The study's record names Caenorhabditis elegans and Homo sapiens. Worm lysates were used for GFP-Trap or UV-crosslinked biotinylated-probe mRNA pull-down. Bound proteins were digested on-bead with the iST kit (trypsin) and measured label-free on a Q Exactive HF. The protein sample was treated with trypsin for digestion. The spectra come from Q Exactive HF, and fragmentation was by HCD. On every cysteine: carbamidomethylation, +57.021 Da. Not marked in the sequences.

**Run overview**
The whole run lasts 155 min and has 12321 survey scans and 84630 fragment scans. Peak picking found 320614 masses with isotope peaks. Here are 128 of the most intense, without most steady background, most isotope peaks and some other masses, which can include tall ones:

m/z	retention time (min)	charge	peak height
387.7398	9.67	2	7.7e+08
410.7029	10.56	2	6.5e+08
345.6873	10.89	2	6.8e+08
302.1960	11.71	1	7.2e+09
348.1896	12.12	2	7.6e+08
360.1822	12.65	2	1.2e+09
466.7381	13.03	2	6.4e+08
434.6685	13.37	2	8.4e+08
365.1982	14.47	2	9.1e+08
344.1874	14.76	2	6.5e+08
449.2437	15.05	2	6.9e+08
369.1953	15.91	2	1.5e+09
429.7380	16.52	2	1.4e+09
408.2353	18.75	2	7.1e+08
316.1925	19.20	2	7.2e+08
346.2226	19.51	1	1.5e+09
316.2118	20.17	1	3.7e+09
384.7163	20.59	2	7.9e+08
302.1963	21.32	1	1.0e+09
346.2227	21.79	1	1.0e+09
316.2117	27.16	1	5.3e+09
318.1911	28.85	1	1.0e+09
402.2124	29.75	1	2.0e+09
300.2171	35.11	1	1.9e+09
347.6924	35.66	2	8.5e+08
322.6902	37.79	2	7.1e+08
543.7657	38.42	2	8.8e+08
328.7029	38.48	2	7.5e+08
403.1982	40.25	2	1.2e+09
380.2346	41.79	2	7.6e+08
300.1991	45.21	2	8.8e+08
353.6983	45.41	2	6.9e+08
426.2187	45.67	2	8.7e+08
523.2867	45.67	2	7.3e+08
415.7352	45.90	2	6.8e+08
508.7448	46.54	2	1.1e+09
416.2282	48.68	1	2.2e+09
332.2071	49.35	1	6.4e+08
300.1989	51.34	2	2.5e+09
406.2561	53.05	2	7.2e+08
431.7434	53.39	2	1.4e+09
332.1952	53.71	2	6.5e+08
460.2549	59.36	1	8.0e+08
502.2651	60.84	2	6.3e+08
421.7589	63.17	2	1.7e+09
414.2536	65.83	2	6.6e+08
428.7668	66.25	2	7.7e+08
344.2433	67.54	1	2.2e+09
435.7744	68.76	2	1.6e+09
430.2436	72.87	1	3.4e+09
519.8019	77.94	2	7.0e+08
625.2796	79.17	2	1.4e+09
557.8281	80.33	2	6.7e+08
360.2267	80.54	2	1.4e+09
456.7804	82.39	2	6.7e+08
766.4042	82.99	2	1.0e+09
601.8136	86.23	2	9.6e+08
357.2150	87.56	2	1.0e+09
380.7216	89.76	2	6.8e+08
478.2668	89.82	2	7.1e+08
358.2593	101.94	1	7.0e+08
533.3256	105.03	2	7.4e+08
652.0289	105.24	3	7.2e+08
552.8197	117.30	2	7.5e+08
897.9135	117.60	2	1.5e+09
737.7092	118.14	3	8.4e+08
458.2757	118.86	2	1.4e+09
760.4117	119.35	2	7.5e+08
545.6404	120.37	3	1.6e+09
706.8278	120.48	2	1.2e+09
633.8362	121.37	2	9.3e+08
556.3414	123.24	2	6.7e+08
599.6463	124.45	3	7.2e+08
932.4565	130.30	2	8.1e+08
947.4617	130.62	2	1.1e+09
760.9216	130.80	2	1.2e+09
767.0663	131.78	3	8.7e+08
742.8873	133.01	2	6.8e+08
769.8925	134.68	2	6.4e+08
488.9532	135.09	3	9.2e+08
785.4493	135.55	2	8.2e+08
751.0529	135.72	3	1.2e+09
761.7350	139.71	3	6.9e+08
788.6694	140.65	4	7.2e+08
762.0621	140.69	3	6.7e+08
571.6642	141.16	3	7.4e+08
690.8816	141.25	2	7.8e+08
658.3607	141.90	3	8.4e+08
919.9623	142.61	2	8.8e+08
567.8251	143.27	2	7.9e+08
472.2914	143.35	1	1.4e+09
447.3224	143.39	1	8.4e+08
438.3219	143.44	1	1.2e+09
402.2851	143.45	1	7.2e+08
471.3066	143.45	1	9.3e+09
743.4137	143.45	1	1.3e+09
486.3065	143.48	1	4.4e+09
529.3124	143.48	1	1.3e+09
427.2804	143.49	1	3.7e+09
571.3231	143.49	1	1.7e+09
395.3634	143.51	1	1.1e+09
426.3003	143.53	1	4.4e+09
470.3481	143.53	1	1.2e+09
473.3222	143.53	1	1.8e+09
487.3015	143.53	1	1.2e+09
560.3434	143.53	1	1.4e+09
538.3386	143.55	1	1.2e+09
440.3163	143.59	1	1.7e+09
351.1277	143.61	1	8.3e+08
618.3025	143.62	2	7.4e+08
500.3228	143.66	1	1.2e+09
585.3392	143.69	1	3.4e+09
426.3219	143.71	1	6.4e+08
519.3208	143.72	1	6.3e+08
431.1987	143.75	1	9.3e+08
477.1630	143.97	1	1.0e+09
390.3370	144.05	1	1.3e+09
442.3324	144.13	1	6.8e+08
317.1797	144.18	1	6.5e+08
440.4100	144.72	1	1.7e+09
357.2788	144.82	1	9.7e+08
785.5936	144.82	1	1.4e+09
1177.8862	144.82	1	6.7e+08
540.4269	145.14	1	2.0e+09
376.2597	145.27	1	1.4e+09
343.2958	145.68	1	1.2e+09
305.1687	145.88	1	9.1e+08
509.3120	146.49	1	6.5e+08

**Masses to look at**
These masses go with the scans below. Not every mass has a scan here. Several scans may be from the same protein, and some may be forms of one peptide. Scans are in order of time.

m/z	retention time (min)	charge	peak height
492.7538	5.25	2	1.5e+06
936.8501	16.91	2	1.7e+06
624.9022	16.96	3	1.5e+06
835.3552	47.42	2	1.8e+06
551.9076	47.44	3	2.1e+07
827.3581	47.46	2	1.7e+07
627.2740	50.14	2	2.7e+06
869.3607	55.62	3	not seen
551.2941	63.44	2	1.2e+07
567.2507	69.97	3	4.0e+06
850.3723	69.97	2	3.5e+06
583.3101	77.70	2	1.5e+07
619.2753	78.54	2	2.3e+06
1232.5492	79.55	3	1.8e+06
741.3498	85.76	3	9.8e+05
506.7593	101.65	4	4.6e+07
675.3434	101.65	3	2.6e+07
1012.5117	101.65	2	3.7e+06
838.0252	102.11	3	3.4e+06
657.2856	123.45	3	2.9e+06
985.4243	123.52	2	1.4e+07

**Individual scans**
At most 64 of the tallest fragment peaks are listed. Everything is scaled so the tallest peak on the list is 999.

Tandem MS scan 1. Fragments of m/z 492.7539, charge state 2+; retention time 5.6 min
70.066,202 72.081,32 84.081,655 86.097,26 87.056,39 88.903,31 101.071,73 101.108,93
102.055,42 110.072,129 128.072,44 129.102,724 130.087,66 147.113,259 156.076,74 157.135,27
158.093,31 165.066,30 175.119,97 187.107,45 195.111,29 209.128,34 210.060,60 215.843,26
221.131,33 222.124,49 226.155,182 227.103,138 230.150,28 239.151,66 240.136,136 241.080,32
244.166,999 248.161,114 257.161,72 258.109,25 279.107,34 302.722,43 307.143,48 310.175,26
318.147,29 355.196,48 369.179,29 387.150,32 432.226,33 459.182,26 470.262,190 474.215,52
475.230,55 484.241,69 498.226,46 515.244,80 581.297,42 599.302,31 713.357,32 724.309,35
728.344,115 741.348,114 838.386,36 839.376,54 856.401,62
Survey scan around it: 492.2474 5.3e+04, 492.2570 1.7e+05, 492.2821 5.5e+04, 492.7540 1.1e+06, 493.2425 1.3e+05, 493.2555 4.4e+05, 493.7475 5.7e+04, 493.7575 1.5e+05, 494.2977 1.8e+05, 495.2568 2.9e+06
Suggested sequence: KQEEPEPK
Confidence: firm
Protein: Protein PFC0760c-like (CELE_T12D8.9, G5EFT0)
Fragment annotation:
m/z 70.07: imm. P
m/z 84.08: imm. K-NH3
m/z 101.07: imm. Q
m/z 101.11: a1
m/z 102.06: imm. E
m/z 129.10: y1-H2O
m/z 130.09: y1-NH3
m/z 147.11: y1
m/z 226.16: y2-H2O
m/z 227.10: internal EP
m/z 239.15: b2-H2O
m/z 240.14: b2-NH3
m/z 244.17: y2
m/z 257.16: b2
m/z 258.11: internal QE
m/z 355.20: y3-H2O
m/z 369.18: b3-NH3
m/z 387.15: internal QEE
m/z 470.26: y4
m/z 484.24: precursor-NH3²⁺
m/z 498.23: b4-NH3
m/z 515.24: b4
m/z 581.30: y5-H2O
m/z 599.30: y5
m/z 724.31: b6-NH3
m/z 728.34: y6
m/z 741.35: b6
m/z 838.39: b7
m/z 839.38: y7-NH3
m/z 856.40: y7

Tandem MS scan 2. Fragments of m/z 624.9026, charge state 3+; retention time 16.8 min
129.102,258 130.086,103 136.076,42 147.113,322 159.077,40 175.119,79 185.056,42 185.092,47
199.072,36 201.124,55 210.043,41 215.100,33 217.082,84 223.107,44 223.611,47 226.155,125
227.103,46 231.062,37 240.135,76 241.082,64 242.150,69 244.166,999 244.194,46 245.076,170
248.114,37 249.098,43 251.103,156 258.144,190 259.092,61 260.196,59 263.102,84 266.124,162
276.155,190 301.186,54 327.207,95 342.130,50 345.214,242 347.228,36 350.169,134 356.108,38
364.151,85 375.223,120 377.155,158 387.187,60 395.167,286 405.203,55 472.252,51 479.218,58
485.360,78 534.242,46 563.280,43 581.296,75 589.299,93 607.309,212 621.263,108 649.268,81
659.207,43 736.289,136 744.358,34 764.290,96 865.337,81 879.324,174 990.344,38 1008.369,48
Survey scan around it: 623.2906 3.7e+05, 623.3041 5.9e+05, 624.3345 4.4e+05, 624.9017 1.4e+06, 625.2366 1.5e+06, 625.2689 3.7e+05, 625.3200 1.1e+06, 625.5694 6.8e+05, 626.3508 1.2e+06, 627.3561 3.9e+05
Suggested sequence: HQEPEDEEDDDEEEK
Confidence: firm
Protein: Protein PFC0760c-like (CELE_T12D8.9, G5EFT0)
Fragment annotation:
m/z 129.10: y1-H2O
m/z 130.09: y1-NH3
m/z 147.11: y1
m/z 248.11: b2-H2O
m/z 249.10: b2-NH3
m/z 258.14: y2-H2O
m/z 266.12: b2
m/z 276.16: y2
m/z 342.13: internal PED
m/z 377.16: b3-H2O
m/z 387.19: y3-H2O
m/z 395.17: b3
m/z 405.20: y3
m/z 534.24: y4
m/z 621.26: b5
m/z 649.27: y5
m/z 736.29: b6
m/z 764.29: y6
m/z 865.34: b7
m/z 879.32: y7
m/z 990.34: y8-H2O
m/z 1008.37: y8

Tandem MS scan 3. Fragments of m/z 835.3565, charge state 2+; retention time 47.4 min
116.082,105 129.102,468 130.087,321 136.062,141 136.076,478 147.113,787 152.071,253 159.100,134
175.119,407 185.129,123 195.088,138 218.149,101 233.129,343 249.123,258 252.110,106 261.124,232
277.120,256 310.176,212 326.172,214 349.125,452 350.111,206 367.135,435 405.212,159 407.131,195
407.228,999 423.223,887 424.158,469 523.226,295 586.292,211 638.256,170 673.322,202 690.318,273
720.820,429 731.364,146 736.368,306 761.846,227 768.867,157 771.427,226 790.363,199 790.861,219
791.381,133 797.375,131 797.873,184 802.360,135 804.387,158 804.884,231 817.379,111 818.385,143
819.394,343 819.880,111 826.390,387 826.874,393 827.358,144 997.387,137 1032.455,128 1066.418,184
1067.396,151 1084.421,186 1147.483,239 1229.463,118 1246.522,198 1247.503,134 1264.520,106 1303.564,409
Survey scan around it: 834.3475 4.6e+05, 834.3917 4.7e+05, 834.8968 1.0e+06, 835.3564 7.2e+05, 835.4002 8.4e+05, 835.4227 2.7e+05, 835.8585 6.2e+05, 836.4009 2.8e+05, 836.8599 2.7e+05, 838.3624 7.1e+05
Suggested sequence: DNHGVDTEESYP[Oxidation]YK
Confidence: fair
Protein: Cathepsin L-like (cpl-1, O45734), if the peptide is right
Fragment annotation:
m/z 129.10: y1-H2O
m/z 130.09: y1-NH3
m/z 136.08: imm. Y
m/z 147.11: y1
m/z 195.09: internal HG
m/z 249.12: internal YP[Oxidation]-CO
m/z 252.11: internal NH
m/z 277.12: internal YP[Oxidation]
m/z 310.18: y2
m/z 349.13: b3-H2O
m/z 350.11: b3-NH3
m/z 367.14: b3
m/z 405.21: y3-H2O
m/z 407.13: b4-NH3
m/z 423.22: y3
m/z 424.16: b4
m/z 523.23: b5
m/z 586.29: y4
m/z 638.26: b6
m/z 673.32: y5
m/z 720.82: y12²⁺
m/z 802.36: y6
m/z 997.39: b9
m/z 1032.46: y8
m/z 1066.42: b10-H2O
m/z 1067.40: b10-NH3
m/z 1084.42: b10
m/z 1147.48: y9
m/z 1229.46: b11-H2O
m/z 1303.56: y11

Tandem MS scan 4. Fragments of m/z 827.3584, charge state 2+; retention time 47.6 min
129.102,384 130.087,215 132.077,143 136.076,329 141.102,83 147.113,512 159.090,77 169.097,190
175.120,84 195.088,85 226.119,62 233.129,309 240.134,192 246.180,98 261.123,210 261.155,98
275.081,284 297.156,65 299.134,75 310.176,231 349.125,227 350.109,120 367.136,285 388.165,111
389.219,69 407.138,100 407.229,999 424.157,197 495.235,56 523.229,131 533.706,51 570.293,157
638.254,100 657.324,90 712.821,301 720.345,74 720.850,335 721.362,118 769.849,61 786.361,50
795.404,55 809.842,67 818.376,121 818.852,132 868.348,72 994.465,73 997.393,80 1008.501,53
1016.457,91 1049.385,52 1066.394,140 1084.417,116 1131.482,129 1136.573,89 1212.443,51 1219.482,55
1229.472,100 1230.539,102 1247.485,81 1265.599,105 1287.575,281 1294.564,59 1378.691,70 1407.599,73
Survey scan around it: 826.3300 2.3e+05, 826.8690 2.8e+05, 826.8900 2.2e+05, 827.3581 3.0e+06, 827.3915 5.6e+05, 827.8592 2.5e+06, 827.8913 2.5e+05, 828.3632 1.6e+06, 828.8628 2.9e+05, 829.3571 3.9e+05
Suggested sequence: DNHGVDTEESYPYK
Confidence: firm
Protein: Cathepsin L-like (cpl-1, O45734)
Fragment annotation:
m/z 129.10: y1-H2O
m/z 130.09: y1-NH3
m/z 136.08: imm. Y
m/z 147.11: y1
m/z 195.09: internal HG
m/z 233.13: internal YP-CO
m/z 261.12: internal YP
m/z 310.18: y2
m/z 349.13: b3-H2O
m/z 350.11: b3-NH3
m/z 367.14: b3
m/z 389.22: y3-H2O
m/z 407.23: y3
m/z 424.16: b4
m/z 495.24: a5
m/z 523.23: b5
m/z 533.71: b10-H2O²⁺
m/z 570.29: y4
m/z 638.25: b6
m/z 657.32: y5
m/z 712.82: y12²⁺
m/z 786.36: y6
m/z 868.35: b8
m/z 997.39: b9
m/z 1016.46: y8
m/z 1084.42: b10
m/z 1131.48: y9
m/z 1219.48: a11
m/z 1229.47: b11-H2O
m/z 1247.49: b11
m/z 1287.58: y11
m/z 1407.60: y12-NH3

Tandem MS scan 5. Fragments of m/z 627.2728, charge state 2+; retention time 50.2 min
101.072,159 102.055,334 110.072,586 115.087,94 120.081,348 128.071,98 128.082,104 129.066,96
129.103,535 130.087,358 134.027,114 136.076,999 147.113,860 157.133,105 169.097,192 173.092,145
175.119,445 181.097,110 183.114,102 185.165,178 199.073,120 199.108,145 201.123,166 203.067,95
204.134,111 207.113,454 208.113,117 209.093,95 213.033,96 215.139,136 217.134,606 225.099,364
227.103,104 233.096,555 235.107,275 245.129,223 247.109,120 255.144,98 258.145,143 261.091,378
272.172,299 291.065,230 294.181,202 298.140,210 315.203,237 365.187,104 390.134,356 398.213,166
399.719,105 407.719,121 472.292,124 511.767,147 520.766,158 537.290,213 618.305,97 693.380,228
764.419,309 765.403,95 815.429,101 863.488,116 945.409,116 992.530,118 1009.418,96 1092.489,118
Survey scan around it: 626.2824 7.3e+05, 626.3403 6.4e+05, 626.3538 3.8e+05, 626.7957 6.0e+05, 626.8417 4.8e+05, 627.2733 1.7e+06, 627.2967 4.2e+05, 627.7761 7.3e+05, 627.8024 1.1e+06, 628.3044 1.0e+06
Suggested sequence: PFEDM[Oxidation]NDLEK
Confidence: tentative
Protein: Protein PFC0760c-like (CELE_T12D8.9, G5EFT0), if the peptide is right
Fragment annotation:
m/z 102.06: imm. E
m/z 120.08: imm. F
m/z 129.10: y1-H2O
m/z 130.09: y1-NH3
m/z 147.11: y1
m/z 217.13: a2
m/z 245.13: b2
m/z 258.15: y2-H2O
m/z 618.31: y5
m/z 1009.42: y8
m/z 1092.49: y9-CH4SO

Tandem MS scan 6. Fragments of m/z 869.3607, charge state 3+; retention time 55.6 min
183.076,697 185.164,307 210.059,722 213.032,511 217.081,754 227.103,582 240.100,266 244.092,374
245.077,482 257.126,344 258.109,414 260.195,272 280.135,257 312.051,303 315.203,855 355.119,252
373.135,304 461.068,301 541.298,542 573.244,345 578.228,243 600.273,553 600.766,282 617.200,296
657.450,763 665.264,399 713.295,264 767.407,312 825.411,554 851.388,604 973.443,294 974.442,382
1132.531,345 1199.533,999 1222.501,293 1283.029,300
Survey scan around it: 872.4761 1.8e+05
Suggested sequence: DEENEESVSEQEPESESEPEPAK as its M+2 isotope
Confidence: good
Protein: Protein PFC0760c-like (CELE_T12D8.9, G5EFT0)
Fragment annotation:
m/z 217.08: a2
m/z 245.08: b2
m/z 315.20: y3
m/z 373.14: internal EEN
m/z 541.30: y5
m/z 600.27: y11²⁺
m/z 617.20: b5
m/z 973.44: y9
m/z 974.44: y9 isotope
m/z 1199.53: y11

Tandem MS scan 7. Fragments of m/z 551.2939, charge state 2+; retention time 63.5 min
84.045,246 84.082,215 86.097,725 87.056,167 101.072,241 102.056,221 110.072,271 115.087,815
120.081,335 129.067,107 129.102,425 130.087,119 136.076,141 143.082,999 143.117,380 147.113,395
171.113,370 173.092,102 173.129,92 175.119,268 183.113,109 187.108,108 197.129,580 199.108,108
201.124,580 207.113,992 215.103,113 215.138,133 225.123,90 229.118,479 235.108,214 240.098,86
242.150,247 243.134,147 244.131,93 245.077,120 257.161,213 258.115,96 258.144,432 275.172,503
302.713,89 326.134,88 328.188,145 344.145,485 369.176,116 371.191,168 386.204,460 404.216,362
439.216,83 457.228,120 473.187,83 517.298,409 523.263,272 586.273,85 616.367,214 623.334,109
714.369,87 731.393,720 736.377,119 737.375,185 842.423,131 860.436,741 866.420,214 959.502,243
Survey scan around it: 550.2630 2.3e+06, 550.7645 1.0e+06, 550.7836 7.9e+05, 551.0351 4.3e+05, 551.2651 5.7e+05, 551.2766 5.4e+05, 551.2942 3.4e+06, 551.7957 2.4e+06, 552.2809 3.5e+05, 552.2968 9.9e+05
Suggested sequence: AAVEDVIEQK
Confidence: firm
Protein: Protein PFC0760c-like (CELE_T12D8.9, G5EFT0)
Fragment annotation:
m/z 84.05: imm. E-H2O
m/z 84.08: imm. K-NH3
m/z 86.10: imm. L/I
m/z 101.07: imm. Q
m/z 102.06: imm. E
m/z 115.09: a2
m/z 129.10: y1-H2O
m/z 130.09: y1-NH3
m/z 143.08: b2
m/z 143.12: internal AV-CO
m/z 147.11: y1
m/z 171.11: internal AV
m/z 187.11: internal DV-CO
m/z 201.12: internal VE-CO
m/z 215.10: internal DV
m/z 215.14: internal IE-CO
m/z 225.12: internal IE-H2O
m/z 229.12: internal VE
m/z 242.15: b3
m/z 243.13: internal IE
m/z 245.08: internal ED
m/z 257.16: y2-H2O
m/z 258.14: y2-NH3
m/z 275.17: y2
m/z 326.13: internal VED-H2O
m/z 328.19: internal DVI
m/z 344.15: internal VED
m/z 371.19: b4
m/z 386.20: y3-H2O
m/z 404.22: y3
m/z 457.23: internal EDVI
m/z 517.30: y4
m/z 616.37: y5
m/z 714.37: y6-NH3
m/z 731.39: y6
m/z 842.42: y7-H2O
m/z 860.44: y7
m/z 959.50: y8

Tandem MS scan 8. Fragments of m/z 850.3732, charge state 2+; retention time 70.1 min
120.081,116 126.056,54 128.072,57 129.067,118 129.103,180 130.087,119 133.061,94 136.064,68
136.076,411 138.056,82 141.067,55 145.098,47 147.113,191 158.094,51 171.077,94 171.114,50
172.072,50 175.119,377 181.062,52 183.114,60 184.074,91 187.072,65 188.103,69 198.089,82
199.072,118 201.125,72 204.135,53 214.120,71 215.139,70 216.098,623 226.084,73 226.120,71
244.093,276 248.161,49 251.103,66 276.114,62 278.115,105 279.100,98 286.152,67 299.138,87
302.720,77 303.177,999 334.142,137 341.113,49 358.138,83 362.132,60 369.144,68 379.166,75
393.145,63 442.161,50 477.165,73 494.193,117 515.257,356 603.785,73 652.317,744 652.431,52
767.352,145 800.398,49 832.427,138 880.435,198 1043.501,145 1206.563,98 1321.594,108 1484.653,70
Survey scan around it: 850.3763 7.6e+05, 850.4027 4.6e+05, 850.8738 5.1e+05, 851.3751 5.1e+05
Suggested sequence: TNYDYYLDHPDQR
Confidence: firm
Protein: DnaJ homolog dnj-2 (dnj-2, Q17433)
Fragment annotation:
m/z 136.08: imm. Y
m/z 158.09: y1-NH3
m/z 175.12: y1
m/z 188.10: a2
m/z 198.09: b2-H2O
m/z 199.07: b2-NH3
m/z 216.10: b2
m/z 244.09: internal DQ
m/z 251.10: internal YD-CO
m/z 278.12: internal NY
m/z 279.10: internal YD
m/z 286.15: y2-NH3
m/z 303.18: y2
m/z 362.13: b3-NH3
m/z 379.17: b3
m/z 393.15: internal NYD
m/z 442.16: internal YDY
m/z 477.17: b4-NH3
m/z 494.19: b4
m/z 515.26: y4
m/z 603.79: y9²⁺
m/z 652.32: y5
m/z 767.35: y6
m/z 880.44: y7
m/z 1043.50: y8
m/z 1206.56: y9
m/z 1321.59: y10
m/z 1484.65: y11

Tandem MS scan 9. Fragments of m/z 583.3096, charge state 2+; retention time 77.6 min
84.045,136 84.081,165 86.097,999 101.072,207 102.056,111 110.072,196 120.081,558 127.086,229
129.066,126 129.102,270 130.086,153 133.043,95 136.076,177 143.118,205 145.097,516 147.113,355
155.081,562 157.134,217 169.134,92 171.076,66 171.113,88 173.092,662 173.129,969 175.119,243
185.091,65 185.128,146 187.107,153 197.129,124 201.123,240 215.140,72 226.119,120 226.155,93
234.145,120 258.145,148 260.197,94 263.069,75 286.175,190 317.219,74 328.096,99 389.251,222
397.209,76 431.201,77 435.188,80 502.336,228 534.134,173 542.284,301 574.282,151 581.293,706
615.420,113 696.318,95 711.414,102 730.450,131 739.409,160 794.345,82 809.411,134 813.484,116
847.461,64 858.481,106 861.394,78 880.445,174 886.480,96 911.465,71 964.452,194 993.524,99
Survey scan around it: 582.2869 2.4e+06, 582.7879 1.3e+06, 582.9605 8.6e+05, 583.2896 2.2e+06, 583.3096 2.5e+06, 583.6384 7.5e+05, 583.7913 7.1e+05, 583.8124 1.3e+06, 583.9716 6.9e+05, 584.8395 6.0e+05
Suggested sequence: TALALDPSYSK
Confidence: firm
Protein: SGTA homodimerisation domain-containing protein (sgt-1, Q21746)
Fragment annotation:
m/z 84.08: imm. K-NH3
m/z 86.10: imm. L/I
m/z 129.10: y1-H2O
m/z 130.09: y1-NH3
m/z 136.08: imm. Y
m/z 145.10: a2
m/z 147.11: y1
m/z 155.08: b2-H2O
m/z 173.09: b2
m/z 234.15: y2
m/z 286.18: b3
m/z 397.21: y3
m/z 435.19: internal PSYS
m/z 581.29: y5
m/z 696.32: y6
m/z 809.41: y7
m/z 880.45: y8
m/z 993.52: y9
Probably mixed in: QCM[Oxidation]DIITIR (2+), giving y1 175.12, y3 389.25, y4 502.34, y5 615.42, y6 730.45

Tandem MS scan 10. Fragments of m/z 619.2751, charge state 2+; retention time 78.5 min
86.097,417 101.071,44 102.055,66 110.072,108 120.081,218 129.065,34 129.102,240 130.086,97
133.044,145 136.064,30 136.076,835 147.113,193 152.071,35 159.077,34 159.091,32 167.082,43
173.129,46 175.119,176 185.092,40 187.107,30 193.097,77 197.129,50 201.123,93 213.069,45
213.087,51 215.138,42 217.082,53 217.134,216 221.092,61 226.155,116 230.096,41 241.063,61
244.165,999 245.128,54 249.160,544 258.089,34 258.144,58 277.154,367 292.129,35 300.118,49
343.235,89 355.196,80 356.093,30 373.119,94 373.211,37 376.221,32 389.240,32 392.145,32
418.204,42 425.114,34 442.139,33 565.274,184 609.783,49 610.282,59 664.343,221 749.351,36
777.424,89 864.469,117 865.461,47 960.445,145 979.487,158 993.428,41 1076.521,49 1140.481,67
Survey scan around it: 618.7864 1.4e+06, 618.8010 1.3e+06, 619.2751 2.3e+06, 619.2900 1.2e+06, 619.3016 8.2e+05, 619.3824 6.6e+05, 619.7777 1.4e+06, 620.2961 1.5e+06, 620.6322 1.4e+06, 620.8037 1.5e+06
Suggested sequence: PFEDMNDLEK
Confidence: fair
Protein: Protein PFC0760c-like (CELE_T12D8.9, G5EFT0), if the peptide is right
Fragment annotation:
m/z 86.10: imm. L/I
m/z 102.06: imm. E
m/z 120.08: imm. F
m/z 129.10: y1-H2O
m/z 130.09: y1-NH3
m/z 147.11: y1
m/z 217.13: a2
m/z 245.13: b2
m/z 258.14: y2-H2O
m/z 389.24: y3
m/z 749.35: y6
m/z 993.43: y8
m/z 1140.48: y9

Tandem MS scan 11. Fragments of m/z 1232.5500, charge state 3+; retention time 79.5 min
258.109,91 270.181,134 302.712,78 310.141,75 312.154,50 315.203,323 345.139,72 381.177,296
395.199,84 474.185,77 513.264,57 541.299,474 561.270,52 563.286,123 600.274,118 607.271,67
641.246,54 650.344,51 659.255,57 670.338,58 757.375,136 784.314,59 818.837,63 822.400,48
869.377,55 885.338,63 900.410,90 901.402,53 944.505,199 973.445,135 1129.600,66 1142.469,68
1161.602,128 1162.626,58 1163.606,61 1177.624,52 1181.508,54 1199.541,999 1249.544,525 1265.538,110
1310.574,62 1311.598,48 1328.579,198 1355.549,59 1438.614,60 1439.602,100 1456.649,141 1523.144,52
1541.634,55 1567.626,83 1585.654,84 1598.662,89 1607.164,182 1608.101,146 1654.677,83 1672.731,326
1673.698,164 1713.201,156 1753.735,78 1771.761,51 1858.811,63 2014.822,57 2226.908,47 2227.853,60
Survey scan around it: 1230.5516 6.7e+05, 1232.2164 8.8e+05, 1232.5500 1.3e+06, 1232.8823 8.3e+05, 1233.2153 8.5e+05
Suggested sequence: VAVPDPAPESKDEENEESVSEQEPESESEPEPAK as its M+1 isotope
Confidence: good
Protein: Protein PFC0760c-like (CELE_T12D8.9, G5EFT0)
Fragment annotation:
m/z 258.11: internal EQ
m/z 270.18: b3
m/z 310.14: internal PDP
m/z 312.15: internal VPD
m/z 315.20: y3
m/z 345.14: internal SEQ
m/z 381.18: internal PDPA
m/z 474.19: internal SEQE
m/z 541.30: y5
m/z 600.27: y11²⁺
m/z 607.27: internal PDPAPE
m/z 650.34: b7
m/z 659.26: internal PESESE
m/z 670.34: y6
m/z 757.38: y7
m/z 869.38: y8-NH3
m/z 973.45: y9
m/z 1199.54: y11
m/z 1310.57: y12-H2O
m/z 1328.58: y12
m/z 1438.61: y13-H2O
m/z 1439.60: y13-NH3
m/z 1456.65: y13
m/z 1523.14: y27²⁺
m/z 1598.66: y29-NH3²⁺
m/z 1607.16: y29²⁺
m/z 1654.68: y15-H2O
m/z 1672.73: y15
m/z 1713.20: y31²⁺
m/z 1753.74: y32-H2O²⁺
m/z 1771.76: y16
m/z 1858.81: y17

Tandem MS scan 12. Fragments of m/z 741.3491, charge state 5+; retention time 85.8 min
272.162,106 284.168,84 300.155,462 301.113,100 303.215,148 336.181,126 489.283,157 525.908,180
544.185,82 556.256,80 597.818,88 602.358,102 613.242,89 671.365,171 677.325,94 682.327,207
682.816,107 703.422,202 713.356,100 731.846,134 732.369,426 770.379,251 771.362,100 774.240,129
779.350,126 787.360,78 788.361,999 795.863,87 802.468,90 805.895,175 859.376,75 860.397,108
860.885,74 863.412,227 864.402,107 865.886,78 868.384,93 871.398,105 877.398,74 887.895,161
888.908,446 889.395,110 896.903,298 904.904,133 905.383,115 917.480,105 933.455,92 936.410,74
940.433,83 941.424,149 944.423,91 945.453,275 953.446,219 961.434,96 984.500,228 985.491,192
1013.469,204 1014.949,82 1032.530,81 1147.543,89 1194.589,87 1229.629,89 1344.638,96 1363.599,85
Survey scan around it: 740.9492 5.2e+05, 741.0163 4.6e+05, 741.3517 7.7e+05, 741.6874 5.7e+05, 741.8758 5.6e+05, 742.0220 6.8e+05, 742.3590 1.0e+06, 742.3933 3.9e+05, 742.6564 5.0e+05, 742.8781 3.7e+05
Suggested sequence: APATQQHHLPITEDADQDGVPDSEDDDVTLADRK as its M+3 isotope
Confidence: good
Protein: Protein PFC0760c-like (CELE_T12D8.9, G5EFT0)
Fragment annotation:
m/z 300.16: internal LAD
m/z 301.11: internal QDG
m/z 303.22: y2
m/z 489.28: y4
m/z 525.91: y14³⁺
m/z 544.19: internal PDSED
m/z 597.82: b11²⁺
m/z 602.36: y5
m/z 682.33: y12²⁺
m/z 703.42: y6
m/z 770.38: b14²⁺
m/z 779.35: y14-H2O²⁺
m/z 788.36: y14²⁺
m/z 802.47: y7
m/z 805.90: b15²⁺
m/z 863.41: b16²⁺
m/z 984.50: b9
m/z 1013.47: b19²⁺
m/z 1032.53: y9
m/z 1147.54: y10

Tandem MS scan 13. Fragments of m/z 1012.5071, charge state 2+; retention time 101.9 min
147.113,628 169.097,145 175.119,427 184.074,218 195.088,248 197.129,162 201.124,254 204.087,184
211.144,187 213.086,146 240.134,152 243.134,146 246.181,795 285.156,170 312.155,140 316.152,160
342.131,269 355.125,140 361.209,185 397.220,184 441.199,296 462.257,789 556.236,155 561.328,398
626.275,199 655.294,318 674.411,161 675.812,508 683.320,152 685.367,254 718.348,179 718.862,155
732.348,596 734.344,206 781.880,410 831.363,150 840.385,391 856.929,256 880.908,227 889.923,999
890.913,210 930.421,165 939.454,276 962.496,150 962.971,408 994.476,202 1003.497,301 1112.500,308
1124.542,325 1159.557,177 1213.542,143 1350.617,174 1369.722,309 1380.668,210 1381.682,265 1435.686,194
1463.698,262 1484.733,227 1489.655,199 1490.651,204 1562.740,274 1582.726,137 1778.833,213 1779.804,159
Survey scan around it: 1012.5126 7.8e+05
Suggested sequence: VPDEVDWRDTHLVTDVK
Confidence: firm
Protein: Cathepsin L-like (cpl-1, O45734)
Fragment annotation:
m/z 147.11: y1
m/z 197.13: b2
m/z 201.12: internal VT
m/z 213.09: internal PD
m/z 246.18: y2
m/z 312.16: b3
m/z 316.15: internal VTD
m/z 342.13: internal PDE
m/z 361.21: y3
m/z 441.20: b4
m/z 462.26: y4
m/z 561.33: y5
m/z 655.29: b6
m/z 674.41: y6
m/z 675.81: b11²⁺
m/z 685.37: y11²⁺
m/z 732.35: b12²⁺
m/z 781.88: b13²⁺
m/z 856.93: y14²⁺
m/z 880.91: b15-H2O²⁺
m/z 889.92: b15²⁺
m/z 939.45: b16²⁺
m/z 962.97: y16²⁺
m/z 1003.50: precursor-H2O²⁺
m/z 1112.50: b9
m/z 1213.54: b10
m/z 1350.62: b11
m/z 1369.72: y11
m/z 1463.70: b12
m/z 1484.73: y12
m/z 1562.74: b13
m/z 1778.83: b15

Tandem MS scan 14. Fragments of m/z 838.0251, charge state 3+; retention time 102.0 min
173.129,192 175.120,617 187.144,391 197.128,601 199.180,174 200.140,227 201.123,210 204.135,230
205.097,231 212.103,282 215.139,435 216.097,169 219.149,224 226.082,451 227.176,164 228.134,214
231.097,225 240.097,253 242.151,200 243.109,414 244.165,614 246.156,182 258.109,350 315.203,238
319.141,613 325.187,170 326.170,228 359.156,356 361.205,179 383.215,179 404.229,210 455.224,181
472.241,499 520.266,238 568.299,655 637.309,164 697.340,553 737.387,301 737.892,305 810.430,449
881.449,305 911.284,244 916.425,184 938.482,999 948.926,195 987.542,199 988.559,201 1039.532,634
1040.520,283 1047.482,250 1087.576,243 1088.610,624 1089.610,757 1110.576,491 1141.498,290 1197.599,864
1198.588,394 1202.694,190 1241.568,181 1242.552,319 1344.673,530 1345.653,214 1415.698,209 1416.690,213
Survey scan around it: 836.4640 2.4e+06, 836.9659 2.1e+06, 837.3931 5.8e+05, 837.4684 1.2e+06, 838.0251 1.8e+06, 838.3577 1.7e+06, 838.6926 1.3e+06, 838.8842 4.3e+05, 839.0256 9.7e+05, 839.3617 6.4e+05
Suggested sequence: NQGM[Oxidation]CGSCWAFSATGALEGQHAR
Confidence: firm
Protein: Cathepsin L-like (cpl-1, O45734)
Fragment annotation:
m/z 175.12: y1
m/z 226.08: b2-NH3
m/z 242.15: internal GAL
m/z 243.11: b2
m/z 246.16: y2
m/z 383.22: y3
m/z 520.27: y10²⁺
m/z 568.30: y5
m/z 697.34: y6
m/z 810.43: y7
m/z 911.28: b8
m/z 916.43: y17-NH3²⁺
m/z 938.48: y9
m/z 1039.53: y10
m/z 1110.58: y11
m/z 1197.60: y12
m/z 1344.67: y13
m/z 1415.70: y14
m/z 1416.69: y14 isotope

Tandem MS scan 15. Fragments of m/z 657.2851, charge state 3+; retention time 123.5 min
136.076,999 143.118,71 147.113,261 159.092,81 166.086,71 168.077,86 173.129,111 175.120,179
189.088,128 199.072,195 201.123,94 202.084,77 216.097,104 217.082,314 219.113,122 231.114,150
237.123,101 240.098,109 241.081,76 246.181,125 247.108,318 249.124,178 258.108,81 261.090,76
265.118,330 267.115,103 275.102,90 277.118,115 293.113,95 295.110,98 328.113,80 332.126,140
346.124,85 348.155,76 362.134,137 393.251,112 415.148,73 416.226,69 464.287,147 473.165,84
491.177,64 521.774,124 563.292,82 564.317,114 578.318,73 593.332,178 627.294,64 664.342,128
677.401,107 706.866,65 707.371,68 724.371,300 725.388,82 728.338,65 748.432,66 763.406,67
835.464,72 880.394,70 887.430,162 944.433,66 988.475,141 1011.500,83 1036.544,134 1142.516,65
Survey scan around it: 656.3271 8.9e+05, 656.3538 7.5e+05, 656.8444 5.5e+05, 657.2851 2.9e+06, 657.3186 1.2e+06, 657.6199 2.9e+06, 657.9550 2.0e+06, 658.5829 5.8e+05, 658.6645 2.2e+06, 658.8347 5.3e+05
Suggested sequence: EYSESEEQTYMEAFVK
Confidence: firm
Protein: Cathepsin L-like (cpl-1, O45734)
Fragment annotation:
m/z 136.08: imm. Y
m/z 147.11: y1
m/z 246.18: y2
m/z 265.12: a2
m/z 275.10: b2-H2O
m/z 293.11: b2
m/z 328.11: internal ESE-H2O
m/z 332.13: internal MEA
m/z 346.12: internal ESE
m/z 348.16: internal EAF
m/z 362.13: b3-H2O
m/z 393.25: y3
m/z 464.29: y4
m/z 491.18: b4-H2O
m/z 593.33: y5
m/z 724.37: y6
m/z 887.43: y7
m/z 988.48: y8

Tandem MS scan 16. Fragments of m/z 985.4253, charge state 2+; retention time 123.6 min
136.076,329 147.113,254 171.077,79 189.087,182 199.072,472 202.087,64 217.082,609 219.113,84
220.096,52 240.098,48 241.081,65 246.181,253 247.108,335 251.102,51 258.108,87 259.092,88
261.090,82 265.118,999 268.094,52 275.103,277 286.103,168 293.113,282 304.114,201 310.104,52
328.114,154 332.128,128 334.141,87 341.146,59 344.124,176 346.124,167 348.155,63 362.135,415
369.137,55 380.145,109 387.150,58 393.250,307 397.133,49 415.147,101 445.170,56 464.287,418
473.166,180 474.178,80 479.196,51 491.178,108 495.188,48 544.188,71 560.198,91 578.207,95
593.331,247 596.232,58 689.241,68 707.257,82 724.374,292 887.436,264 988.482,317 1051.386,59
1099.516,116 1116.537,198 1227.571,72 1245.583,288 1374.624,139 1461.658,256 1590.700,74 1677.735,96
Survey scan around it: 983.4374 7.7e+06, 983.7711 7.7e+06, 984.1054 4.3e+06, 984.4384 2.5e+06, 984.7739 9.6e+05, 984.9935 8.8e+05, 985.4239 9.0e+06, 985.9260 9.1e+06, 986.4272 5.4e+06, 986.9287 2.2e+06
The same neutral mass as scan 15, at another charge and at about the same time. Shared peaks include scan 15's y1, y2, y3, y4, y5, y6, y7 and y8.
Suggested sequence: EYSESEEQTYMEAFVK
Confidence: firm
Protein: Cathepsin L-like (cpl-1, O45734)
Fragment annotation:
m/z 136.08: imm. Y
m/z 147.11: y1
m/z 189.09: internal SE-CO
m/z 199.07: internal SE-H2O
m/z 217.08: internal SE
m/z 219.11: internal AF
m/z 240.10: internal EQ-H2O
m/z 241.08: internal EE-H2O
m/z 246.18: y2
m/z 251.10: internal YS
m/z 258.11: internal EQ
m/z 259.09: internal EE
m/z 261.09: internal ME
m/z 265.12: a2
m/z 275.10: b2-H2O
m/z 286.10: internal SES-H2O
m/z 293.11: b2
m/z 304.11: internal SES
m/z 328.11: internal ESE-H2O
m/z 332.13: internal MEA
m/z 346.12: internal ESE
m/z 348.16: internal EAF
m/z 362.14: b3-H2O
m/z 380.15: b3
m/z 387.15: internal EEQ
m/z 393.25: y3
m/z 464.29: y4
m/z 479.20: internal MEAF
m/z 491.18: b4-H2O
m/z 495.19: internal YMEA
m/z 578.21: b5-H2O
m/z 593.33: y5
m/z 707.26: b6-H2O
m/z 724.37: y6
m/z 887.44: y7
m/z 988.48: y8
m/z 1099.52: y9-NH3
m/z 1116.54: y9
m/z 1227.57: y10-H2O
m/z 1245.58: y10
m/z 1374.62: y11
m/z 1461.66: y12
m/z 1590.70: y13
m/z 1677.74: y14

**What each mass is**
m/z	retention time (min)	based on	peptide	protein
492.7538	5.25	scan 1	KQEEPEPK	Protein PFC0760c-like (G5EFT0)
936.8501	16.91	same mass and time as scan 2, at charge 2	HQEPEDEEDDDEEEK	Protein PFC0760c-like (G5EFT0)
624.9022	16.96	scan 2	HQEPEDEEDDDEEEK	Protein PFC0760c-like (G5EFT0)
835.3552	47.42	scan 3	DNHGVDTEESYP[Oxidation]YK (uncertain)	cpl-1, if the peptide is right
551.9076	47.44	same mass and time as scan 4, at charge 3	DNHGVDTEESYPYK	cpl-1
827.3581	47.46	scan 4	DNHGVDTEESYPYK	cpl-1
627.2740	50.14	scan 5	PFEDM[Oxidation]NDLEK (only a guess)	Protein PFC0760c-like (G5EFT0), if the peptide is right
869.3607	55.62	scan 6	DEENEESVSEQEPESESEPEPAK as its M+2 isotope	Protein PFC0760c-like (G5EFT0)
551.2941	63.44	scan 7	AAVEDVIEQK	Protein PFC0760c-like (G5EFT0)
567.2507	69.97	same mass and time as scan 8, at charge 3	TNYDYYLDHPDQR	dnj-2
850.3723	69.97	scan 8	TNYDYYLDHPDQR	dnj-2
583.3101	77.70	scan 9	TALALDPSYSK	sgt-1
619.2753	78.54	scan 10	PFEDMNDLEK (uncertain)	Protein PFC0760c-like (G5EFT0), if the peptide is right
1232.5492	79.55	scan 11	VAVPDPAPESKDEENEESVSEQEPESESEPEPAK as its M+1 isotope	Protein PFC0760c-like (G5EFT0)
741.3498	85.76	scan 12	APATQQHHLPITEDADQDGVPDSEDDDVTLADRK as its M+3 isotope	Protein PFC0760c-like (G5EFT0)
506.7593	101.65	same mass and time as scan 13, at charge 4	VPDEVDWRDTHLVTDVK	cpl-1
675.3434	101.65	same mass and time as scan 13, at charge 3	VPDEVDWRDTHLVTDVK	cpl-1
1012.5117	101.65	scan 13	VPDEVDWRDTHLVTDVK	cpl-1
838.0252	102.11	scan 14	NQGM[Oxidation]CGSCWAFSATGALEGQHAR	cpl-1
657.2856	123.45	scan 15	EYSESEEQTYMEAFVK	cpl-1
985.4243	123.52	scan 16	EYSESEEQTYMEAFVK	cpl-1

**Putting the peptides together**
- Scans 1, 2, 6, 7, 11 and 12: 6 peptides of Protein PFC0760c-like (CELE_T12D8.9, G5EFT0). These scans cover residues 281-314, 659-668, 729-762, 799-806 and 1058-1072 of its 1183 residues. Scans 5 and 10 may belong here too.
- Scans 4, 13, 14, 15 and 16: 4 peptides of Cathepsin L-like (cpl-1, O45734). These scans cover residues 42-57, 120-159 and 198-211 of its 337 residues. Scan 3 may belong here too.